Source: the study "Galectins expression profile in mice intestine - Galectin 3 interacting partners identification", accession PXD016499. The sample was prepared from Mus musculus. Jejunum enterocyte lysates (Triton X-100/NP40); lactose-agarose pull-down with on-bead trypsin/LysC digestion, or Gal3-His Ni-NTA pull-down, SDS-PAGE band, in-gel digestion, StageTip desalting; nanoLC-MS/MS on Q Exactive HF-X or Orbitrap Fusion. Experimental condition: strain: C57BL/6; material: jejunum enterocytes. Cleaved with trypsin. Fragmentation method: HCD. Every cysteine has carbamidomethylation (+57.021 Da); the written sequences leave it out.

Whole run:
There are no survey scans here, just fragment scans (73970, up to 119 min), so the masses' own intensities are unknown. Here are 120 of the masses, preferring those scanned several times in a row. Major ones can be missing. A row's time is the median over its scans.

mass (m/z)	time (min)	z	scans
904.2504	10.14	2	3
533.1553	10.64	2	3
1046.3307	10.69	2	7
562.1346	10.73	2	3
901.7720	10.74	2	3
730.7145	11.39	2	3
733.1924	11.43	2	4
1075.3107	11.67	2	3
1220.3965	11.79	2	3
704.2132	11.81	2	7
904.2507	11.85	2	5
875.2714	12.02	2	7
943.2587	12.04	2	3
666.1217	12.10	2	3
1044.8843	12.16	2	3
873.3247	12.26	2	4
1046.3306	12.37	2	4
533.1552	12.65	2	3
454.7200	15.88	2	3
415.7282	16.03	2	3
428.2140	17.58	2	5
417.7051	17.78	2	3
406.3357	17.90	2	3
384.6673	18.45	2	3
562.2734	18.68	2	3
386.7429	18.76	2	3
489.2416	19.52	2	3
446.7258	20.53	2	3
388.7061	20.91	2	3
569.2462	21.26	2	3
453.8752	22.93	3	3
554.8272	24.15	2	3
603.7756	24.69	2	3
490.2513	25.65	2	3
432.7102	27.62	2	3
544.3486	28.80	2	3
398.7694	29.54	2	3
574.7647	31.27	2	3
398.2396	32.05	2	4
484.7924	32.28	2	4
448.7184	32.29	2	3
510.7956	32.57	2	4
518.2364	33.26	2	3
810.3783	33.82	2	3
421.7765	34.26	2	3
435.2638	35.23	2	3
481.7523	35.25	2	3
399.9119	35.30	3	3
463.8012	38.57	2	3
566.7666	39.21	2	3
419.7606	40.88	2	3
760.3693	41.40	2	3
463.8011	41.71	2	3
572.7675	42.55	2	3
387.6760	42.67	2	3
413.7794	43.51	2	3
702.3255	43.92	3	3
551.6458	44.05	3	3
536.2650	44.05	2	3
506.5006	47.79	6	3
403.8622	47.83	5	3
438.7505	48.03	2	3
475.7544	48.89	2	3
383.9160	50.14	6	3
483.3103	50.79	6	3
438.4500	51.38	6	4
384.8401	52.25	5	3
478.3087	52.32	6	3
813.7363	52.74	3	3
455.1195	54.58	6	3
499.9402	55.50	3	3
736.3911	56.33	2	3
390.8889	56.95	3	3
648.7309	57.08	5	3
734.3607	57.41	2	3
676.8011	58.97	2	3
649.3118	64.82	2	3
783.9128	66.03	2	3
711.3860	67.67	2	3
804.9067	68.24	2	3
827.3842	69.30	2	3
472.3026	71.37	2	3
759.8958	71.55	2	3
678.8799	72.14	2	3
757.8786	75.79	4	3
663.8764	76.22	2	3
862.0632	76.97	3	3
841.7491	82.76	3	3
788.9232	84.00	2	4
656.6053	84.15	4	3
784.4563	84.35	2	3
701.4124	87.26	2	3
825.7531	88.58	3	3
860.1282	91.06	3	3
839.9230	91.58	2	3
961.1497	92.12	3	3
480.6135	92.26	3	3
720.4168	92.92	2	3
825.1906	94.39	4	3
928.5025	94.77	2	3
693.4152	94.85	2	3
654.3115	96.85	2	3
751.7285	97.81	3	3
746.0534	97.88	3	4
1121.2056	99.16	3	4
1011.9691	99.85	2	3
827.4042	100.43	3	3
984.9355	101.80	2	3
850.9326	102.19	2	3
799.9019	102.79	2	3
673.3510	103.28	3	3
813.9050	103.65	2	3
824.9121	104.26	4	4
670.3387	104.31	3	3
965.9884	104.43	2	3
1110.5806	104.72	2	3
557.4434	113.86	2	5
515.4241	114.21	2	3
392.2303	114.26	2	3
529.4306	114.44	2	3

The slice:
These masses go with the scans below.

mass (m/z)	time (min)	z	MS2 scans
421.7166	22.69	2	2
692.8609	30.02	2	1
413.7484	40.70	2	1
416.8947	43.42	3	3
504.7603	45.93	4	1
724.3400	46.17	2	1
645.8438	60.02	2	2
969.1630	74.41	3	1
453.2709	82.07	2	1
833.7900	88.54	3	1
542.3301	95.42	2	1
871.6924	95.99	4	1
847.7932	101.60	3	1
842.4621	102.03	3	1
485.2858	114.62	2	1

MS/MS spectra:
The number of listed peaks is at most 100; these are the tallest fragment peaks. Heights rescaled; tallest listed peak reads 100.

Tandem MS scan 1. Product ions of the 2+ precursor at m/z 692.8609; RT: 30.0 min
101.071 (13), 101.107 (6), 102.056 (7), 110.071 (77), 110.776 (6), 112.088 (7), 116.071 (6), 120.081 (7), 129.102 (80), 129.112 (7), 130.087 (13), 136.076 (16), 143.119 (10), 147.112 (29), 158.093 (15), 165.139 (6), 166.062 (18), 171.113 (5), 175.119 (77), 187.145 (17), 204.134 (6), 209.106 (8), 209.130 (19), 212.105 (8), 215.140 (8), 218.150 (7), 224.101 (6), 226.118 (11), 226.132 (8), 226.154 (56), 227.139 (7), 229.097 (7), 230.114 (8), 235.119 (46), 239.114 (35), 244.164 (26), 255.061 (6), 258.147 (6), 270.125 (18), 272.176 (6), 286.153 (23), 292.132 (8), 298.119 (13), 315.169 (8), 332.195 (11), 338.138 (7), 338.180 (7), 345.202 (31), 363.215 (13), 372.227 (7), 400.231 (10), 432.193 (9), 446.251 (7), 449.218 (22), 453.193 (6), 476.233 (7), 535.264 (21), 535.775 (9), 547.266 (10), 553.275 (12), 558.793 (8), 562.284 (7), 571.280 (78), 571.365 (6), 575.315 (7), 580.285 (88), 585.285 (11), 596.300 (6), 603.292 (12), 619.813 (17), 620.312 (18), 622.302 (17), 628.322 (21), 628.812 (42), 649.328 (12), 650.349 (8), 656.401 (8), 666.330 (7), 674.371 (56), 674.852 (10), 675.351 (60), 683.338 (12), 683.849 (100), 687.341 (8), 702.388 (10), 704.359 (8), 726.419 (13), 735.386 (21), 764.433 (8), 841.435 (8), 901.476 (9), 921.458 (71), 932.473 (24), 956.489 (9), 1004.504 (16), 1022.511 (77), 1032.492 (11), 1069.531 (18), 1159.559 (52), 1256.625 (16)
Peptide matches:
1. KPHTWLTQMSR (99%)
Ion assignments:
* 101.071 = imm(Q)
* 101.107 = a1
* 110.071 = imm(H)
* 112.088 = imm(R-NH3)
* 129.112 = imm(R)
* 158.093 = y1-NH3
* 175.119 = y1
* 187.145 = int LT-CO
* 209.130 = b2-NH3
* 212.105 = int TQ-H2O
* 215.140 = int LT
* 226.154 = b2
* 230.114 = int TQ
* 235.119 = int PH
* 239.114 = int HT
* 345.202 = b3-H2O
* 363.215 = b3
* 446.251 = b4-H2O
* 553.275 = b9-H2O(2+)
* 562.284 = b9(2+)
* 571.280 = y9-H2O(2+)
* 580.285 = y9(2+)
* 619.813 = y10-H2O(2+)
* 620.312 = y10-NH3(2+)
* 622.302 = y5
* 628.812 = y10(2+)
* 650.349 = b5
* 683.849 = precursor-H2O(2+)
* 735.386 = y6
* 921.458 = y7
* 1004.504 = y8-H2O
* 1022.511 = y8
* 1159.559 = y9
* 1256.625 = y10

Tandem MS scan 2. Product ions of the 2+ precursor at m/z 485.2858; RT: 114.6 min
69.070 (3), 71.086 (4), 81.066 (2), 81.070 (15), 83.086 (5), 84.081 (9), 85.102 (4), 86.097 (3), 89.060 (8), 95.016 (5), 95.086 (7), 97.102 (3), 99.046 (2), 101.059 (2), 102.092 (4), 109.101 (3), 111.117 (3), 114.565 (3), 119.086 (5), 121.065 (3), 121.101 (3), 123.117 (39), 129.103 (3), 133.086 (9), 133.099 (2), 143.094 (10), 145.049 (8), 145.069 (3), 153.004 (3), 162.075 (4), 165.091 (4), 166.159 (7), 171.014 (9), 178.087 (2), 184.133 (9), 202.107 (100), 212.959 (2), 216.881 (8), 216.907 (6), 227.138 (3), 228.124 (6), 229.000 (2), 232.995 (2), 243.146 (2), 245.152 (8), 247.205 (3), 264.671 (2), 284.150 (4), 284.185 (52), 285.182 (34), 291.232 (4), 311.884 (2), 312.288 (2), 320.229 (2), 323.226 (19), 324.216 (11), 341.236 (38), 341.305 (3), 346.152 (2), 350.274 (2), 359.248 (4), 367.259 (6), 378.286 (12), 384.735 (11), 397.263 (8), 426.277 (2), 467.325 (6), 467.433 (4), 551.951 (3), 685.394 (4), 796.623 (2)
Peptide matches: unknown

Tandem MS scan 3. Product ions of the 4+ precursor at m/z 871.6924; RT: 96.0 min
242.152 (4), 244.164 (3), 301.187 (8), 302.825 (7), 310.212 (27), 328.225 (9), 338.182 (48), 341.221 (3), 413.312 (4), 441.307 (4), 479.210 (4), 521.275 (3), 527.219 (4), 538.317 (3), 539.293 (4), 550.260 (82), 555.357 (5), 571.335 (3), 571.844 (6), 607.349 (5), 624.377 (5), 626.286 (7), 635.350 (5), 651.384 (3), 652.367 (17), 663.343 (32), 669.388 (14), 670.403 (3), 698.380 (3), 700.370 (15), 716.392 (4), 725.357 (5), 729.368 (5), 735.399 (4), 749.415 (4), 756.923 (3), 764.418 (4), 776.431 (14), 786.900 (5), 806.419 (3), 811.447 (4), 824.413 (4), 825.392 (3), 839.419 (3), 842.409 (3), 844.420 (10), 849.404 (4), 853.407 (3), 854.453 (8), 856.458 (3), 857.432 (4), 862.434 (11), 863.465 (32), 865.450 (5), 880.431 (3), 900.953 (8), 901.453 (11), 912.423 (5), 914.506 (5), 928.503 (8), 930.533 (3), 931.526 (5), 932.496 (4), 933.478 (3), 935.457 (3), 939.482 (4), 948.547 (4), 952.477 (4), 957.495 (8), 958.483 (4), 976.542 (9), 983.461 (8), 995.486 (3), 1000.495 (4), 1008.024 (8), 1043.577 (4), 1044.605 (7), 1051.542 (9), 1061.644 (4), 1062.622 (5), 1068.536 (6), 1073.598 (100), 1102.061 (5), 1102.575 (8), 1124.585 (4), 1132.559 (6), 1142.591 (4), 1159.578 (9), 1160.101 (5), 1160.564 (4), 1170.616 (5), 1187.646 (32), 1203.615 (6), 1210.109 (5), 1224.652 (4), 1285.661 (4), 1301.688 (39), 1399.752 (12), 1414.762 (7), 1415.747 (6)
Peptide matches:
1. VTDYFVVAGLTDTSTLLDQEINRTDTNSIGPK (90%)
Ion assignments:
* 242.152 = y5-H2O(2+)
* 244.164 = y2
* 301.187 = y3
* 479.210 = b4
* 626.286 = b5
* 698.380 = y7-H2O
* 716.392 = y7
* 725.357 = b6
* 786.900 = y14(2+)
* 806.419 = b7-H2O
* 824.413 = b7
* 844.420 = y15(2+)
* 900.953 = y16(2+)
* 901.453 = y16(2+) iso1
* 952.477 = b9
* 957.495 = y17(2+)
* 1008.024 = y18(2+)
* 1051.542 = y19(2+)
* 1102.061 = y20(2+)
* 1159.578 = y21(2+)
* 1210.109 = y22(2+)
Looks chimeric with: LTLLNNPLSIIPDYR/2 at m/z 871.50, with b3 328.225, y2 338.182, b4 441.307, y4 550.260, y5 663.343, b6 669.388, y6 776.431, y7 863.465, y8 976.542, y9 1073.598, y10 1187.646, y11 1301.688, y12 1414.762

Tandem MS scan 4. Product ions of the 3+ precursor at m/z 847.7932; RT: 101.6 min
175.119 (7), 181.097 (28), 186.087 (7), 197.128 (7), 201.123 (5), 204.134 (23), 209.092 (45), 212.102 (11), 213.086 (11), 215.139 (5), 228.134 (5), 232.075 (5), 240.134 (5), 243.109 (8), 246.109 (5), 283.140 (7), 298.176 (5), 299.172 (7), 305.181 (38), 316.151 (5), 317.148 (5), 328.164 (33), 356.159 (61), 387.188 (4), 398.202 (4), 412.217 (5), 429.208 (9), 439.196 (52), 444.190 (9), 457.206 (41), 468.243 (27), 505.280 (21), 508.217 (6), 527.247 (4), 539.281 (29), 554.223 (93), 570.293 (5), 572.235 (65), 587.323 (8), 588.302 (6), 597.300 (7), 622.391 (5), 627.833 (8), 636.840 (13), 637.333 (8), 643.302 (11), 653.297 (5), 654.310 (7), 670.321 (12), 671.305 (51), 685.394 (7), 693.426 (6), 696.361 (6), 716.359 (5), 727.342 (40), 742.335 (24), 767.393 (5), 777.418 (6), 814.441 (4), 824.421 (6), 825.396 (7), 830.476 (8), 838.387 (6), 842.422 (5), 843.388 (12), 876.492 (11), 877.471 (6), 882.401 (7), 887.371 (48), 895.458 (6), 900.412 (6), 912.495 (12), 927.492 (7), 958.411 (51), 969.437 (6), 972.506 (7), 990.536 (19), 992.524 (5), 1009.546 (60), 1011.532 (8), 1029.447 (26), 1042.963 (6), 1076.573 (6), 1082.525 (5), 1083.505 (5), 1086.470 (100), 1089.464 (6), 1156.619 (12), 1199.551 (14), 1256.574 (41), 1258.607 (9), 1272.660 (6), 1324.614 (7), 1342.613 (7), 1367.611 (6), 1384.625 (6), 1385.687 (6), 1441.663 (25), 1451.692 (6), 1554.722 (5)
Peptide matches:
1. (+42.01)-VHLTGINVNPNALFPPVEFPAPR (25%)
Ion assignments:
* 175.119 = y1
* 505.280 = y9(2+)
* 570.293 = y5-NH3
* 587.323 = y5
* 627.833 = b12-H2O(2+)
* 636.840 = b12(2+)
* 716.359 = y6
* 777.418 = b7
* 824.421 = y15-H2O(2+)
* 876.492 = b8
* 895.458 = y8-NH3
* 912.495 = y8
* 990.536 = b9
* 992.524 = y9-NH3
* 1009.546 = y9
* 1156.619 = y10
* 1272.660 = b12

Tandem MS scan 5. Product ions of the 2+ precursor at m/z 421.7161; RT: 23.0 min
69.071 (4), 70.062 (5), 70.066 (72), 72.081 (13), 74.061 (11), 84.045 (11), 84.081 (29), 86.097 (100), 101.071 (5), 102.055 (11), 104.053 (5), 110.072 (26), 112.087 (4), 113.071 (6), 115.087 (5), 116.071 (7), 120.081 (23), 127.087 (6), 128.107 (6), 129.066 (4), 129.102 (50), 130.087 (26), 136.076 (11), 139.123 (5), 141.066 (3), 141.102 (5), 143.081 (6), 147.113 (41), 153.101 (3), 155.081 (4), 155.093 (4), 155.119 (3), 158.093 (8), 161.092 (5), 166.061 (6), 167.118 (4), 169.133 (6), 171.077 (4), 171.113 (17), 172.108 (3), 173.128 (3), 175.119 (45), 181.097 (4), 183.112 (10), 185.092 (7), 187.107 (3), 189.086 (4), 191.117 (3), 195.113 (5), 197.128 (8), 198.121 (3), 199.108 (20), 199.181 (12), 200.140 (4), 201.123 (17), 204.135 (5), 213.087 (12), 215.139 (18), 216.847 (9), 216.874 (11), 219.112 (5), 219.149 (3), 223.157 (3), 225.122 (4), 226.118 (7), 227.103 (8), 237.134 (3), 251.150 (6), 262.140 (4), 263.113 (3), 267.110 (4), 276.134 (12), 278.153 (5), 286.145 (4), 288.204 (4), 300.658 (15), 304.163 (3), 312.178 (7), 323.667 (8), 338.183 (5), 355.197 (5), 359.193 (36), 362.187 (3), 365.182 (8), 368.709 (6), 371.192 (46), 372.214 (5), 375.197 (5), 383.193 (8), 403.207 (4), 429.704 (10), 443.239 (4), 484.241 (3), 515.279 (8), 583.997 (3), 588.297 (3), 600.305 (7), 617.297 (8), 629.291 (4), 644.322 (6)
Peptide matches:
1. TPEGVPDK (99%)
Ion assignments:
* 70.066 = imm(P)
* 72.081 = imm(V)
* 74.061 = a1
* 84.045 = imm(E-H2O)
* 84.081 = imm(K-NH3)
* 102.055 = imm(E)
* 129.102 = y1-H2O
* 130.087 = y1-NH3
* 147.113 = y1
* 171.113 = a2
* 181.097 = b2-H2O
* 199.108 = b2
* 262.140 = y2
* 359.193 = y3
* 362.187 = y7-H2O(2+)
* 371.192 = y7(2+)
* 383.193 = int PEGV
* 484.241 = b5
* 515.279 = y5
* 644.322 = y6

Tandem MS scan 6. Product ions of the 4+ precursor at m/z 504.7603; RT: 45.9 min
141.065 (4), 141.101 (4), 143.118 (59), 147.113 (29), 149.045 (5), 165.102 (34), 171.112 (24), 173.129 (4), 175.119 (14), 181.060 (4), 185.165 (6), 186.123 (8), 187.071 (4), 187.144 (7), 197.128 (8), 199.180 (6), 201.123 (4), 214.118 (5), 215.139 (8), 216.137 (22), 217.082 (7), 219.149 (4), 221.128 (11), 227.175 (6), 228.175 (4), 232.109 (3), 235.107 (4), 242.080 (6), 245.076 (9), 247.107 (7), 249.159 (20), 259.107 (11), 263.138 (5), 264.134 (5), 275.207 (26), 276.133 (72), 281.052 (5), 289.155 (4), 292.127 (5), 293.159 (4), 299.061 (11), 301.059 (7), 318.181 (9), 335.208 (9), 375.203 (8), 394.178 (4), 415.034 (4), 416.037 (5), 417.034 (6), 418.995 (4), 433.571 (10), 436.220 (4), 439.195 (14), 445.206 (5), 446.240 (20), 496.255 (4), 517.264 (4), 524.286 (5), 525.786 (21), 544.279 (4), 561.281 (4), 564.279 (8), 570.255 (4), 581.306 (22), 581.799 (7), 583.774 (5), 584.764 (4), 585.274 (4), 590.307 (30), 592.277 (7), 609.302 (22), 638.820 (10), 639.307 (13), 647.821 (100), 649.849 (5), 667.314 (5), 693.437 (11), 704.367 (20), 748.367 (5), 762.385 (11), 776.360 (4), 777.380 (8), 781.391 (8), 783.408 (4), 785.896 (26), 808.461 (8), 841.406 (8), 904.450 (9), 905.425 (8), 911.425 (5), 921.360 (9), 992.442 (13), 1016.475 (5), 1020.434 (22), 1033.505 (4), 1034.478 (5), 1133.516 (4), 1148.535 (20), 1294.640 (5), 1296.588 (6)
Peptide matches:
1. AVFQYIDENQDRYVKK (99%)
Ion assignments:
* 143.118 = a2
* 147.113 = y1
* 171.112 = b2
* 217.082 = int DE-CO
* 245.076 = int DE
* 263.138 = int YV
* 264.134 = int QY-CO
* 275.207 = y2
* 276.133 = int FQ
* 292.127 = int QY
* 318.181 = b3
* 375.203 = int VFQ
* 439.195 = int FQY
* 446.240 = b4
* 525.786 = y8(2+)
* 581.306 = y9-H2O(2+)
* 581.799 = y9-NH3(2+)
* 590.307 = y9(2+)
* 592.277 = b5-NH3
* 609.302 = b5
* 638.820 = y10-H2O(2+)
* 639.307 = y10-NH3(2+)
* 647.821 = y10(2+)
* 693.437 = y5
* 704.367 = y11(2+)
* 777.380 = y12-NH3(2+)
* 785.896 = y12(2+)
* 808.461 = y6
* 841.406 = y13-NH3(2+)
* 1294.640 = y10

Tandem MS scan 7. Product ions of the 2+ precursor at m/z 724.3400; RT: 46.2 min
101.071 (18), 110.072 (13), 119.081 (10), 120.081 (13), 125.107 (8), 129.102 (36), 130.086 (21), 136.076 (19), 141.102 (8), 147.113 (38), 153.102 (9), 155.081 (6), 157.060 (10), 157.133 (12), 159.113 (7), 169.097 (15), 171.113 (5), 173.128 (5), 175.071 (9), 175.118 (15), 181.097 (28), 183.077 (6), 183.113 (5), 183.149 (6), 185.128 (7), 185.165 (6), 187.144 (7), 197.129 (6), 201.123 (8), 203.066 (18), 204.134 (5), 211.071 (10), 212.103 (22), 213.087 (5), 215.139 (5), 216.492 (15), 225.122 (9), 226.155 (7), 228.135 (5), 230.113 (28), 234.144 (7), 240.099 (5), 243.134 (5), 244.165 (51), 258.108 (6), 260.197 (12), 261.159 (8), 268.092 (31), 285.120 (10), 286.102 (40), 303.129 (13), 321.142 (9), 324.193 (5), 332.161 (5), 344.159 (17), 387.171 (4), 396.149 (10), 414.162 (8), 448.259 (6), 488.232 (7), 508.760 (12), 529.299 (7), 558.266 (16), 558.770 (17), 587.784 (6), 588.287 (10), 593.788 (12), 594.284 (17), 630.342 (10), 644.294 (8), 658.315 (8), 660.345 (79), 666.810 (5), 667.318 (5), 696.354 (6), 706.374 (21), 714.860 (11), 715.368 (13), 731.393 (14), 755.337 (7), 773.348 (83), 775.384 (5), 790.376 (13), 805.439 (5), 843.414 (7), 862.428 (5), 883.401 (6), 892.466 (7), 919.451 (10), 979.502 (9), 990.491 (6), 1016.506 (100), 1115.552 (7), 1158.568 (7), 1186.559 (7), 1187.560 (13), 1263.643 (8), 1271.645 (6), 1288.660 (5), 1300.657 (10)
Peptide matches:
1. DSTQPGMTTGLDPK (99%)
Ion assignments:
* 101.071 = imm(Q)
* 129.102 = y1-H2O
* 130.086 = y1-NH3
* 147.113 = y1
* 175.071 = a2
* 203.066 = b2
* 226.155 = y2-H2O
* 244.165 = y2
* 286.102 = b3-H2O
* 387.171 = int PGMT
* 414.162 = b4-H2O
* 508.760 = y10(2+)
* 529.299 = y5
* 630.342 = y6
* 658.315 = y13-NH3(2+)
* 731.393 = y7
* 862.428 = y8
* 919.451 = y9
* 1016.506 = y10
Looks chimeric with: AIGGGLSSVGGGSSTIK/2 at m/z 724.39, with b2 185.128, y2 260.197, y8 706.374, y9 805.439, y10 892.466, y11 979.502, y15 1263.643

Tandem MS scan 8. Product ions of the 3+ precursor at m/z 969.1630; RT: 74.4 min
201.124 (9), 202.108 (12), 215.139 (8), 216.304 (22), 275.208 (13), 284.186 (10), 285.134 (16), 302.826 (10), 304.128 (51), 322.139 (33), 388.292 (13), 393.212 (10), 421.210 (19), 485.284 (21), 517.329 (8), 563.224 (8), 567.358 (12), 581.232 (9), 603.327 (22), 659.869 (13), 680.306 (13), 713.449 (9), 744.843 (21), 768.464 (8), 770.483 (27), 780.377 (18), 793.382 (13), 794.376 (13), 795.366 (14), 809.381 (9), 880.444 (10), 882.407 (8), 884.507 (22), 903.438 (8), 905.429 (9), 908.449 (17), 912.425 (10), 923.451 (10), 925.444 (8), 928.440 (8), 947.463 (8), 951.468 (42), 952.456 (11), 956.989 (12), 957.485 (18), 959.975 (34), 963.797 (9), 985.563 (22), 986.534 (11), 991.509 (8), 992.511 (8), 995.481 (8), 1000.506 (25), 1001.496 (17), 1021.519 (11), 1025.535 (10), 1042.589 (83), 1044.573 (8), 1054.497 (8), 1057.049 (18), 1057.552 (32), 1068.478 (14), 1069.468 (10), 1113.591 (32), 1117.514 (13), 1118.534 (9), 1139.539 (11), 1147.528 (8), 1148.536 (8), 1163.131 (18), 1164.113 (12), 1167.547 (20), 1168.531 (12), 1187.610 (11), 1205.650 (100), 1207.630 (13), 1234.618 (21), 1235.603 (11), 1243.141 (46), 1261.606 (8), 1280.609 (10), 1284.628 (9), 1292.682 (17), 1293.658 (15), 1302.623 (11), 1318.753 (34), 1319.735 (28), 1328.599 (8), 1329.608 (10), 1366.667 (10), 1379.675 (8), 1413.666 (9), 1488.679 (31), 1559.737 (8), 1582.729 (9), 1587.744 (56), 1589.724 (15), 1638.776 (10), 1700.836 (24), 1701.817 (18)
Peptide matches:
1. SSFVCVILSHGDEGVIYGTNGPVELKK (99%)
Ion assignments:
* 201.124 = int LS
* 275.208 = y2
* 304.128 = b3-H2O
* 322.139 = b3
* 388.292 = y3
* 393.212 = a4
* 421.210 = b4
* 517.329 = y4
* 563.224 = b5-H2O
* 581.232 = b5
* 603.327 = y11(2+)
* 659.869 = y12(2+)
* 680.306 = b6
* 713.449 = y6
* 744.843 = b14(2+)
* 770.483 = y7
* 793.382 = b7
* 794.376 = b15(2+)
* 884.507 = y8
* 923.451 = b17-H2O(2+)
* 956.989 = y18(2+)
* 957.485 = y18(2+) iso1
* 985.563 = y9
* 991.509 = y19-H2O(2+)
* 1000.506 = y19(2+)
* 1042.589 = y10
* 1057.049 = y20(2+)
* 1057.552 = y20(2+) iso1
* 1113.591 = y21(2+)
* 1163.131 = y22(2+)
* 1187.610 = b11
* 1205.650 = y11
* 1234.618 = y23-NH3(2+)
* 1243.141 = y23(2+)
* 1284.628 = b12-H2O
* 1292.682 = y24(2+)
* 1302.623 = b12
* 1318.753 = y12
* 1413.666 = b13-H2O
* 1488.679 = b14
* 1587.744 = b15
* 1700.836 = b16

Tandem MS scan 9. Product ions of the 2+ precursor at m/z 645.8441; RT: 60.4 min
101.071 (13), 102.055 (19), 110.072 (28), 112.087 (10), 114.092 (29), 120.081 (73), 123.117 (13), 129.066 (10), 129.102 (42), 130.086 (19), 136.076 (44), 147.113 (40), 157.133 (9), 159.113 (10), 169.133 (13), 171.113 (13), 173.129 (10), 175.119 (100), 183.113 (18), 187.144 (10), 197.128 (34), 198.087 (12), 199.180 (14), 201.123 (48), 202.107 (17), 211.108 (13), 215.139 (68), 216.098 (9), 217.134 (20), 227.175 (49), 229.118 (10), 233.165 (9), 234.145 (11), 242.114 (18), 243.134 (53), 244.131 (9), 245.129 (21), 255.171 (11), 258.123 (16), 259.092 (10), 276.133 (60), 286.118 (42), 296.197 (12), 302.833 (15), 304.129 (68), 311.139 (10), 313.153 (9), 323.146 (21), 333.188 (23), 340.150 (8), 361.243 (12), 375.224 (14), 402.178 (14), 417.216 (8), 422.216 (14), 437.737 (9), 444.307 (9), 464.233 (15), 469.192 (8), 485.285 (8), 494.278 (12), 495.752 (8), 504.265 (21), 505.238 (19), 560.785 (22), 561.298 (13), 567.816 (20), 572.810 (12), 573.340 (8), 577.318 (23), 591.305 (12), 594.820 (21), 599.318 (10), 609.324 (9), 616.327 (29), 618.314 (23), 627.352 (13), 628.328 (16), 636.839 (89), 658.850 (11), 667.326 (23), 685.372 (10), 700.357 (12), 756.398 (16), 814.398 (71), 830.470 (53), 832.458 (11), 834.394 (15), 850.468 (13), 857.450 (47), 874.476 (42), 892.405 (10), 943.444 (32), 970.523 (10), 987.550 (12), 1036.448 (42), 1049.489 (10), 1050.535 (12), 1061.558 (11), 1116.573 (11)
Peptide matches:
1. (+42.01)-NFITAEELRR (85%)
Ion assignments:
* 102.055 = imm(E)
* 112.087 = imm(R-NH3)
* 120.081 = imm(F)
* 129.066 = a1
* 175.119 = y1
* 276.133 = a2
* 286.118 = b2-H2O
* 304.129 = b2
* 417.216 = b3
* 437.737 = y7(2+)
* 444.307 = y3
* 485.285 = y8-H2O(2+)
* 494.278 = y8(2+)
* 567.816 = y9(2+)
* 573.340 = y4
* 636.839 = precursor-H2O(2+)
* 685.372 = y5-NH3
* 756.398 = y6-NH3
* 857.450 = y7-NH3
* 874.476 = y7
* 943.444 = b8-NH3
* 970.523 = y8-NH3
* 987.550 = y8
* 1116.573 = b9

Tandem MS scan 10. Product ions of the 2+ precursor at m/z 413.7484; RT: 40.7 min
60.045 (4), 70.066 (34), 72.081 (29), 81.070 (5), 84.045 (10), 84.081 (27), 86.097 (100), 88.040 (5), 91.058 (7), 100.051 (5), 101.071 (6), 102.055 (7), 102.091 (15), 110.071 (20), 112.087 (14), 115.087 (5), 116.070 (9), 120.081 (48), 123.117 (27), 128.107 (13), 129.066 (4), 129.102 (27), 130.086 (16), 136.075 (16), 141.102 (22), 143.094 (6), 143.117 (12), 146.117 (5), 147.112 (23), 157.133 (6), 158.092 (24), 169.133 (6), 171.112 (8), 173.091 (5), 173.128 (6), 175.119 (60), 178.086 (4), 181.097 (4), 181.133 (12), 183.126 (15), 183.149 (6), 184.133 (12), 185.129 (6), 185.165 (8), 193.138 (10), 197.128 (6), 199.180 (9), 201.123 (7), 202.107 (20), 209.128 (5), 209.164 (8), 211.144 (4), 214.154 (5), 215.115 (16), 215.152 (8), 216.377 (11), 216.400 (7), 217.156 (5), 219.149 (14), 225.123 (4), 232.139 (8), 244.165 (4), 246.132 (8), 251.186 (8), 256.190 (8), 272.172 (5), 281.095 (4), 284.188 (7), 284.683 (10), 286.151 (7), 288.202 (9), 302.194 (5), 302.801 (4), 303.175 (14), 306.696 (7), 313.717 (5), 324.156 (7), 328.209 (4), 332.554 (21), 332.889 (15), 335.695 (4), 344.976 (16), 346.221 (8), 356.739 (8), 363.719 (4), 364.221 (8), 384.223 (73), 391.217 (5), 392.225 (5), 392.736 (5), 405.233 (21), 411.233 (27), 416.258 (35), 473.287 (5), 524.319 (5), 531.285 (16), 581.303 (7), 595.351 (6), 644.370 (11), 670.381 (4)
Peptide matches:
1. (+26.02)-RLDLAGR (60%)
2. (+26.02)-RLDIAGR (20%)
3. (+26.02)-RIDIAGR (5%)
Ion assignments (first sequence):
* 86.097 = imm(L/I)
* 88.040 = imm(D)
* 112.087 = imm(R-NH3)
* 158.092 = y1-NH3
* 175.119 = y1
* 183.126 = b1
* 215.115 = y2-NH3
* 232.139 = y2
* 286.151 = y3-NH3
* 303.175 = y3
* 405.233 = precursor-NH3(2+)
* 411.233 = b3
* 416.258 = y4
* 524.319 = b4
* 531.285 = y5
* 595.351 = b5
* 644.370 = y6

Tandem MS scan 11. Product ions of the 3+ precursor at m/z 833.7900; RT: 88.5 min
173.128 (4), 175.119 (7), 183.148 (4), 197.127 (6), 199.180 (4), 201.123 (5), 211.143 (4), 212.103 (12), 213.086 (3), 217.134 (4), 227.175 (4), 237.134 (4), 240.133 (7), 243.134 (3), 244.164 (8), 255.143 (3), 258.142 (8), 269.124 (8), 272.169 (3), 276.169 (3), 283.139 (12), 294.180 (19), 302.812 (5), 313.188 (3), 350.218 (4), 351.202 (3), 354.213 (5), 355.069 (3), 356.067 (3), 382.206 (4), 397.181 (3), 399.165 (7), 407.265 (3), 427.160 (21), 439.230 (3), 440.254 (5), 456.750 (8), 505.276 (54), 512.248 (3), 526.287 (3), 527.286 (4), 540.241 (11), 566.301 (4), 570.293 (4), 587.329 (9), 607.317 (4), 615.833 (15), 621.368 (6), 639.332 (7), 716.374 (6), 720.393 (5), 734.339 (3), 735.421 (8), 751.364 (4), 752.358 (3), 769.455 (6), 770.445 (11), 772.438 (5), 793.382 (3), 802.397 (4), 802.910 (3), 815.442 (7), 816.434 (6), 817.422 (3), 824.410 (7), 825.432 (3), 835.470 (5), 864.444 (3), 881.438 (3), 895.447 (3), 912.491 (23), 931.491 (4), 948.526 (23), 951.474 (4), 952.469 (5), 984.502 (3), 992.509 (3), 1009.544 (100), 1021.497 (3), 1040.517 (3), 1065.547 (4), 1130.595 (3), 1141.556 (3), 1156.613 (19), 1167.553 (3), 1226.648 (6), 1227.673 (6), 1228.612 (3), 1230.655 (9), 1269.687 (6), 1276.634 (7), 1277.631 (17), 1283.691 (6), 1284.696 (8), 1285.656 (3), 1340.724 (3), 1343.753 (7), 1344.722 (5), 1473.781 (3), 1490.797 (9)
Peptide matches:
1. VHLTGINVNPNALFPPVEFPAPR (99%)
Ion assignments:
* 175.119 = y1
* 197.127 = int PV
* 212.103 = int NP
* 217.134 = b4-H2O(2+)
* 237.134 = b2
* 255.143 = y2-NH3
* 272.169 = y2
* 283.139 = int PNA
* 294.180 = int PPV
* 350.218 = b3
* 397.181 = int NPNA
* 440.254 = y4
* 456.750 = y8(2+)
* 505.276 = y9(2+)
* 570.293 = int PPVEF
* 587.329 = y5
* 607.317 = b12-NH3(2+)
* 615.833 = b12(2+)
* 621.368 = b6
* 716.374 = y6
* 735.421 = b7
* 815.442 = y7
* 912.491 = y8
* 931.491 = b9-NH3
* 948.526 = b9
* 992.509 = y9-NH3
* 1009.544 = y9
* 1156.613 = y10
* 1230.655 = b12
* 1269.687 = y11
* 1340.724 = y12
* 1343.753 = b13
* 1473.781 = b14-NH3
* 1490.797 = b14

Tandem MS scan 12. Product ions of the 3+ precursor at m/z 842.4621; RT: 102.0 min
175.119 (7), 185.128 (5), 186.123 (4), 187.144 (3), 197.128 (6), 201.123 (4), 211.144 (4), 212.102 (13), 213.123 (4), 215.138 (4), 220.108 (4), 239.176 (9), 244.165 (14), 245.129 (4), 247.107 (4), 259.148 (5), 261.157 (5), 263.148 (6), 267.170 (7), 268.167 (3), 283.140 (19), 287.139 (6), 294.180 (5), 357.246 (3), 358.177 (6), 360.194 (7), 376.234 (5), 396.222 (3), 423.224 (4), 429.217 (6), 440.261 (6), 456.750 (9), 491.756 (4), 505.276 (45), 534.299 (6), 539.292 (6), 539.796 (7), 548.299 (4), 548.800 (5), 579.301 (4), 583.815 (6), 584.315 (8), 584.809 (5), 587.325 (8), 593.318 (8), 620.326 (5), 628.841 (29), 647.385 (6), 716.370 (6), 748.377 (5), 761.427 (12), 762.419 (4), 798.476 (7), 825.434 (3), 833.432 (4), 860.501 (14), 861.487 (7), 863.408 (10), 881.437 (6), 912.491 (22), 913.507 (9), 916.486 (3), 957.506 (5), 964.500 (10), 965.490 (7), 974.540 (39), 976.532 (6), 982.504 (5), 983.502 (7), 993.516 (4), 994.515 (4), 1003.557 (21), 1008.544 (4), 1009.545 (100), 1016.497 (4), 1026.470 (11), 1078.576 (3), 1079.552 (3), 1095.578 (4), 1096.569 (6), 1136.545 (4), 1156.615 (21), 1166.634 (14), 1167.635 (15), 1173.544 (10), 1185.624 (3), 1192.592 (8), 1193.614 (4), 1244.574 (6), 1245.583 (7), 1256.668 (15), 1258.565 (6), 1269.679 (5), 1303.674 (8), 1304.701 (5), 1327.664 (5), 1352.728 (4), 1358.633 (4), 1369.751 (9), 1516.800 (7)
Against scan 11, the neutral mass is about 26.02 Da heavier. The peaks in common include scan 11's y5, y6, y8, y8(2+), y9, y9(2+), y10 and y11. Moved by the same mass: that scan's b2 to 263.148, b3 to 376.234, b6 to 647.385, b7 to 761.427, b9 to 974.540.
Peptide matches:
1. (+26.02)-VHLTGINVNPNALFPPVEFPAPR (55%)
Ion assignments:
* 175.119 = y1
* 185.128 = int AL
* 187.144 = int LT-CO
* 197.128 = int PV
* 212.102 = int NP
* 215.138 = int LT
* 245.129 = int FP
* 261.157 = int LF
* 263.148 = b2
* 283.140 = int PNA
* 294.180 = int PPV
* 376.234 = b3
* 396.222 = int PNAL
* 423.224 = int PPVE
* 440.261 = y4
* 456.750 = y8(2+)
* 505.276 = y9(2+)
* 534.299 = b5
* 584.315 = b11-H2O(2+)
* 584.809 = b11-NH3(2+)
* 587.325 = y5
* 593.318 = b11(2+)
* 620.326 = b12-NH3(2+)
* 628.841 = b12(2+)
* 647.385 = b6
* 716.370 = y6
* 761.427 = b7
* 833.432 = y15(2+)
* 860.501 = b8
* 912.491 = y8
* 957.506 = b9-NH3
* 974.540 = b9
* 1009.545 = y9
* 1156.615 = y10
* 1167.635 = b11-H2O
* 1185.624 = b11
* 1256.668 = b12
* 1269.679 = y11
* 1352.728 = b13-NH3
* 1369.751 = b13
* 1516.800 = b14

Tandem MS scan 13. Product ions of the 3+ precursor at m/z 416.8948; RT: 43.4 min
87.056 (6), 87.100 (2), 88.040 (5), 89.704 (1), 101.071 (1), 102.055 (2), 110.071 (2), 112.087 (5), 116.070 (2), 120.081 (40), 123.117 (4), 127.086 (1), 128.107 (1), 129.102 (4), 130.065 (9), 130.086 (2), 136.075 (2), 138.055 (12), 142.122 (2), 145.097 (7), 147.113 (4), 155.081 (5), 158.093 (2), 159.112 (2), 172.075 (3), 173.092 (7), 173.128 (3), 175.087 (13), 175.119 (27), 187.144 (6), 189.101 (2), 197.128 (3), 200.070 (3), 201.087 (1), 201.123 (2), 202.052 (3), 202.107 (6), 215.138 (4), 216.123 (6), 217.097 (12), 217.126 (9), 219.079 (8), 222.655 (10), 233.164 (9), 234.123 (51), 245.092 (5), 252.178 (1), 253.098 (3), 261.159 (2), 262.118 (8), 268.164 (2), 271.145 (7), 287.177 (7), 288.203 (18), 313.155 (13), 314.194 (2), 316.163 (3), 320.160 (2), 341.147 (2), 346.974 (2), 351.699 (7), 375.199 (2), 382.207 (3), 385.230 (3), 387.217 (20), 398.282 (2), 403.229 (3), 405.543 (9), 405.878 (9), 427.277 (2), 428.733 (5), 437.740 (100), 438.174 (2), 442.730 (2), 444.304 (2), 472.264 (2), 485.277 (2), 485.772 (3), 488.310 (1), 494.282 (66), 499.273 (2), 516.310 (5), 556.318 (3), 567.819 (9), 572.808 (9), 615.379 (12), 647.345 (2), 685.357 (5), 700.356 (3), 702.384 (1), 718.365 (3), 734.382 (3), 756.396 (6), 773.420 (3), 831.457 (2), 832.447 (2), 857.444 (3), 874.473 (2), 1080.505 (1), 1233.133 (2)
Compared with scan 9, this peptide measures about 42.01 Da lighter. Recurring here: that scan's y1, y3, y7, y7(2+), y8(2+) and y9(2+). Moved by the same mass: scan 9's b2 to 262.118, b3 to 375.199.
Peptide matches:
1. NFITAEELRR (99%)
Ion assignments:
* 87.056 = a1
* 102.055 = imm(E)
* 112.087 = imm(R-NH3)
* 120.081 = imm(F)
* 145.097 = int TA-CO
* 155.081 = int TA-H2O
* 158.093 = y1-NH3
* 173.092 = int TA
* 175.119 = y1
* 187.144 = int IT-CO
* 197.128 = int IT-H2O
* 201.087 = int AE
* 215.138 = int IT
* 222.655 = y3(2+)
* 233.164 = int FI-CO
* 234.123 = a2
* 245.092 = b2-NH3
* 261.159 = int FI
* 262.118 = b2
* 287.177 = y4(2+)
* 314.194 = y2-NH3
* 351.699 = y5(2+)
* 375.199 = b3
* 387.217 = y6(2+)
* 427.277 = y3-NH3
* 428.733 = y7-H2O(2+)
* 437.740 = y7(2+)
* 444.304 = y3
* 485.277 = y8-H2O(2+)
* 485.772 = y8-NH3(2+)
* 494.282 = y8(2+)
* 556.318 = y4-NH3
* 567.819 = y9(2+)
* 685.357 = y5-NH3
* 702.384 = y5
* 756.396 = y6-NH3
* 773.420 = y6
* 857.444 = y7-NH3
* 874.473 = y7

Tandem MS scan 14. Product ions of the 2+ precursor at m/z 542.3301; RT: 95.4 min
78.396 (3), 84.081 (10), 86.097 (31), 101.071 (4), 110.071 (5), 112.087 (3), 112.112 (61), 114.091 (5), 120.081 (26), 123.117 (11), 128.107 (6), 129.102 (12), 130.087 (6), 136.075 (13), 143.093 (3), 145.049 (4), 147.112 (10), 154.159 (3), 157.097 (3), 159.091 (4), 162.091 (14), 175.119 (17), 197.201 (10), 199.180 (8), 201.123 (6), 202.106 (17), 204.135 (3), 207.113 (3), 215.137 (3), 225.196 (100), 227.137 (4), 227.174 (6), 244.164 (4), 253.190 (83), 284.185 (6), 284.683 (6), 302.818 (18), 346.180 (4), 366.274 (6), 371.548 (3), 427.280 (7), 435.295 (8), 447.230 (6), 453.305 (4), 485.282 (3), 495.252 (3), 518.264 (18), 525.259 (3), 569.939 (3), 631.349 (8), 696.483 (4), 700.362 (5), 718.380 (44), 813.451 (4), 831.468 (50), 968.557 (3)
Peptide matches:
1. (+26.02)-ILISLATGNR (80%)
Ion assignments:
* 86.097 = imm(L/I)
* 112.087 = imm(R-NH3)
* 112.112 = a1
* 175.119 = y1
* 199.180 = int LI-CO
* 201.123 = int IS
* 225.196 = a2
* 227.174 = int LI
* 253.190 = b2
* 346.180 = y3
* 366.274 = b3
* 435.295 = b4-H2O
* 447.230 = y4
* 453.305 = b4
* 518.264 = y5
* 631.349 = y6
* 718.380 = y7
* 813.451 = y8-H2O
* 831.468 = y8

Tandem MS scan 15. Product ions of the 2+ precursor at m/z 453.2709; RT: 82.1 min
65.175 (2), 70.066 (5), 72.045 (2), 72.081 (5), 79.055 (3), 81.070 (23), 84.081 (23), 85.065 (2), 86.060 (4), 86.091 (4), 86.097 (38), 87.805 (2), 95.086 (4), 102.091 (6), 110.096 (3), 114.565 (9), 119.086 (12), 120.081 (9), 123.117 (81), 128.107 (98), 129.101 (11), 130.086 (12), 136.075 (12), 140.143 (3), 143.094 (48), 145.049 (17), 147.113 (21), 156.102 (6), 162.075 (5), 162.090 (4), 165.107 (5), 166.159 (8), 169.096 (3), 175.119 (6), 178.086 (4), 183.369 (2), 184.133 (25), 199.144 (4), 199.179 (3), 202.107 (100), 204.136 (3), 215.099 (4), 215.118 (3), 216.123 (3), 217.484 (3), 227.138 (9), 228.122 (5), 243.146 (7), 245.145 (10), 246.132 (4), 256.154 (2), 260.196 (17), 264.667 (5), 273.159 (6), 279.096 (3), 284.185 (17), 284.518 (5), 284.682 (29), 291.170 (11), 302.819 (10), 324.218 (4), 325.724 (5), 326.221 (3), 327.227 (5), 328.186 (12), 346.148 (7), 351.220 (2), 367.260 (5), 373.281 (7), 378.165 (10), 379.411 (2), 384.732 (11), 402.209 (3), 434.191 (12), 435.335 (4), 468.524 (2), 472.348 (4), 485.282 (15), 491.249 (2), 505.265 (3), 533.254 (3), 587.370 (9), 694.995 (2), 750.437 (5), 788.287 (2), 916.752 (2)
Peptide matches:
1. (+42.01)-LYDVLIK (75%)
Ion assignments:
* 72.081 = imm(V)
* 84.081 = imm(K-NH3)
* 86.097 = imm(L/I)
* 128.107 = a1
* 129.101 = y1-H2O
* 130.086 = y1-NH3
* 136.075 = imm(Y)
* 147.113 = y1
* 156.102 = b1
* 260.196 = y2
* 291.170 = a2
* 328.186 = int DVL
* 373.281 = y3
* 378.165 = int YDV
* 434.191 = b3
* 472.348 = y4
* 491.249 = int YDVL
* 505.265 = a4
* 533.254 = b4
* 587.370 = y5
* 750.437 = y6

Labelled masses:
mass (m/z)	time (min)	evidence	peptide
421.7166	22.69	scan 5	TPEGVPDK
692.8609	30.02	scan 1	KPHTWLTQMSR
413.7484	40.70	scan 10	(+26.02)-RLDLAGR (I or L uncertain)
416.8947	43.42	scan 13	NFITAEELRR
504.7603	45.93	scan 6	AVFQYIDENQDRYVKK
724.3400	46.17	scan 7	DSTQPGMTTGLDPK
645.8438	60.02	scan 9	(+42.01)-NFITAEELRR
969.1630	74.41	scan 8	SSFVCVILSHGDEGVIYGTNGPVELKK
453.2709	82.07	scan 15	(+42.01)-LYDVLIK (uncertain)
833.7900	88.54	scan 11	VHLTGINVNPNALFPPVEFPAPR
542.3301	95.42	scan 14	(+26.02)-ILISLATGNR (uncertain)
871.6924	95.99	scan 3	VTDYFVVAGLTDTSTLLDQEINRTDTNSIGPK
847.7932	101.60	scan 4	(+42.01)-VHLTGINVNPNALFPPVEFPAPR (only a guess)
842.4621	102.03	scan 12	(+26.02)-VHLTGINVNPNALFPPVEFPAPR (uncertain)
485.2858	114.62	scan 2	unlabelled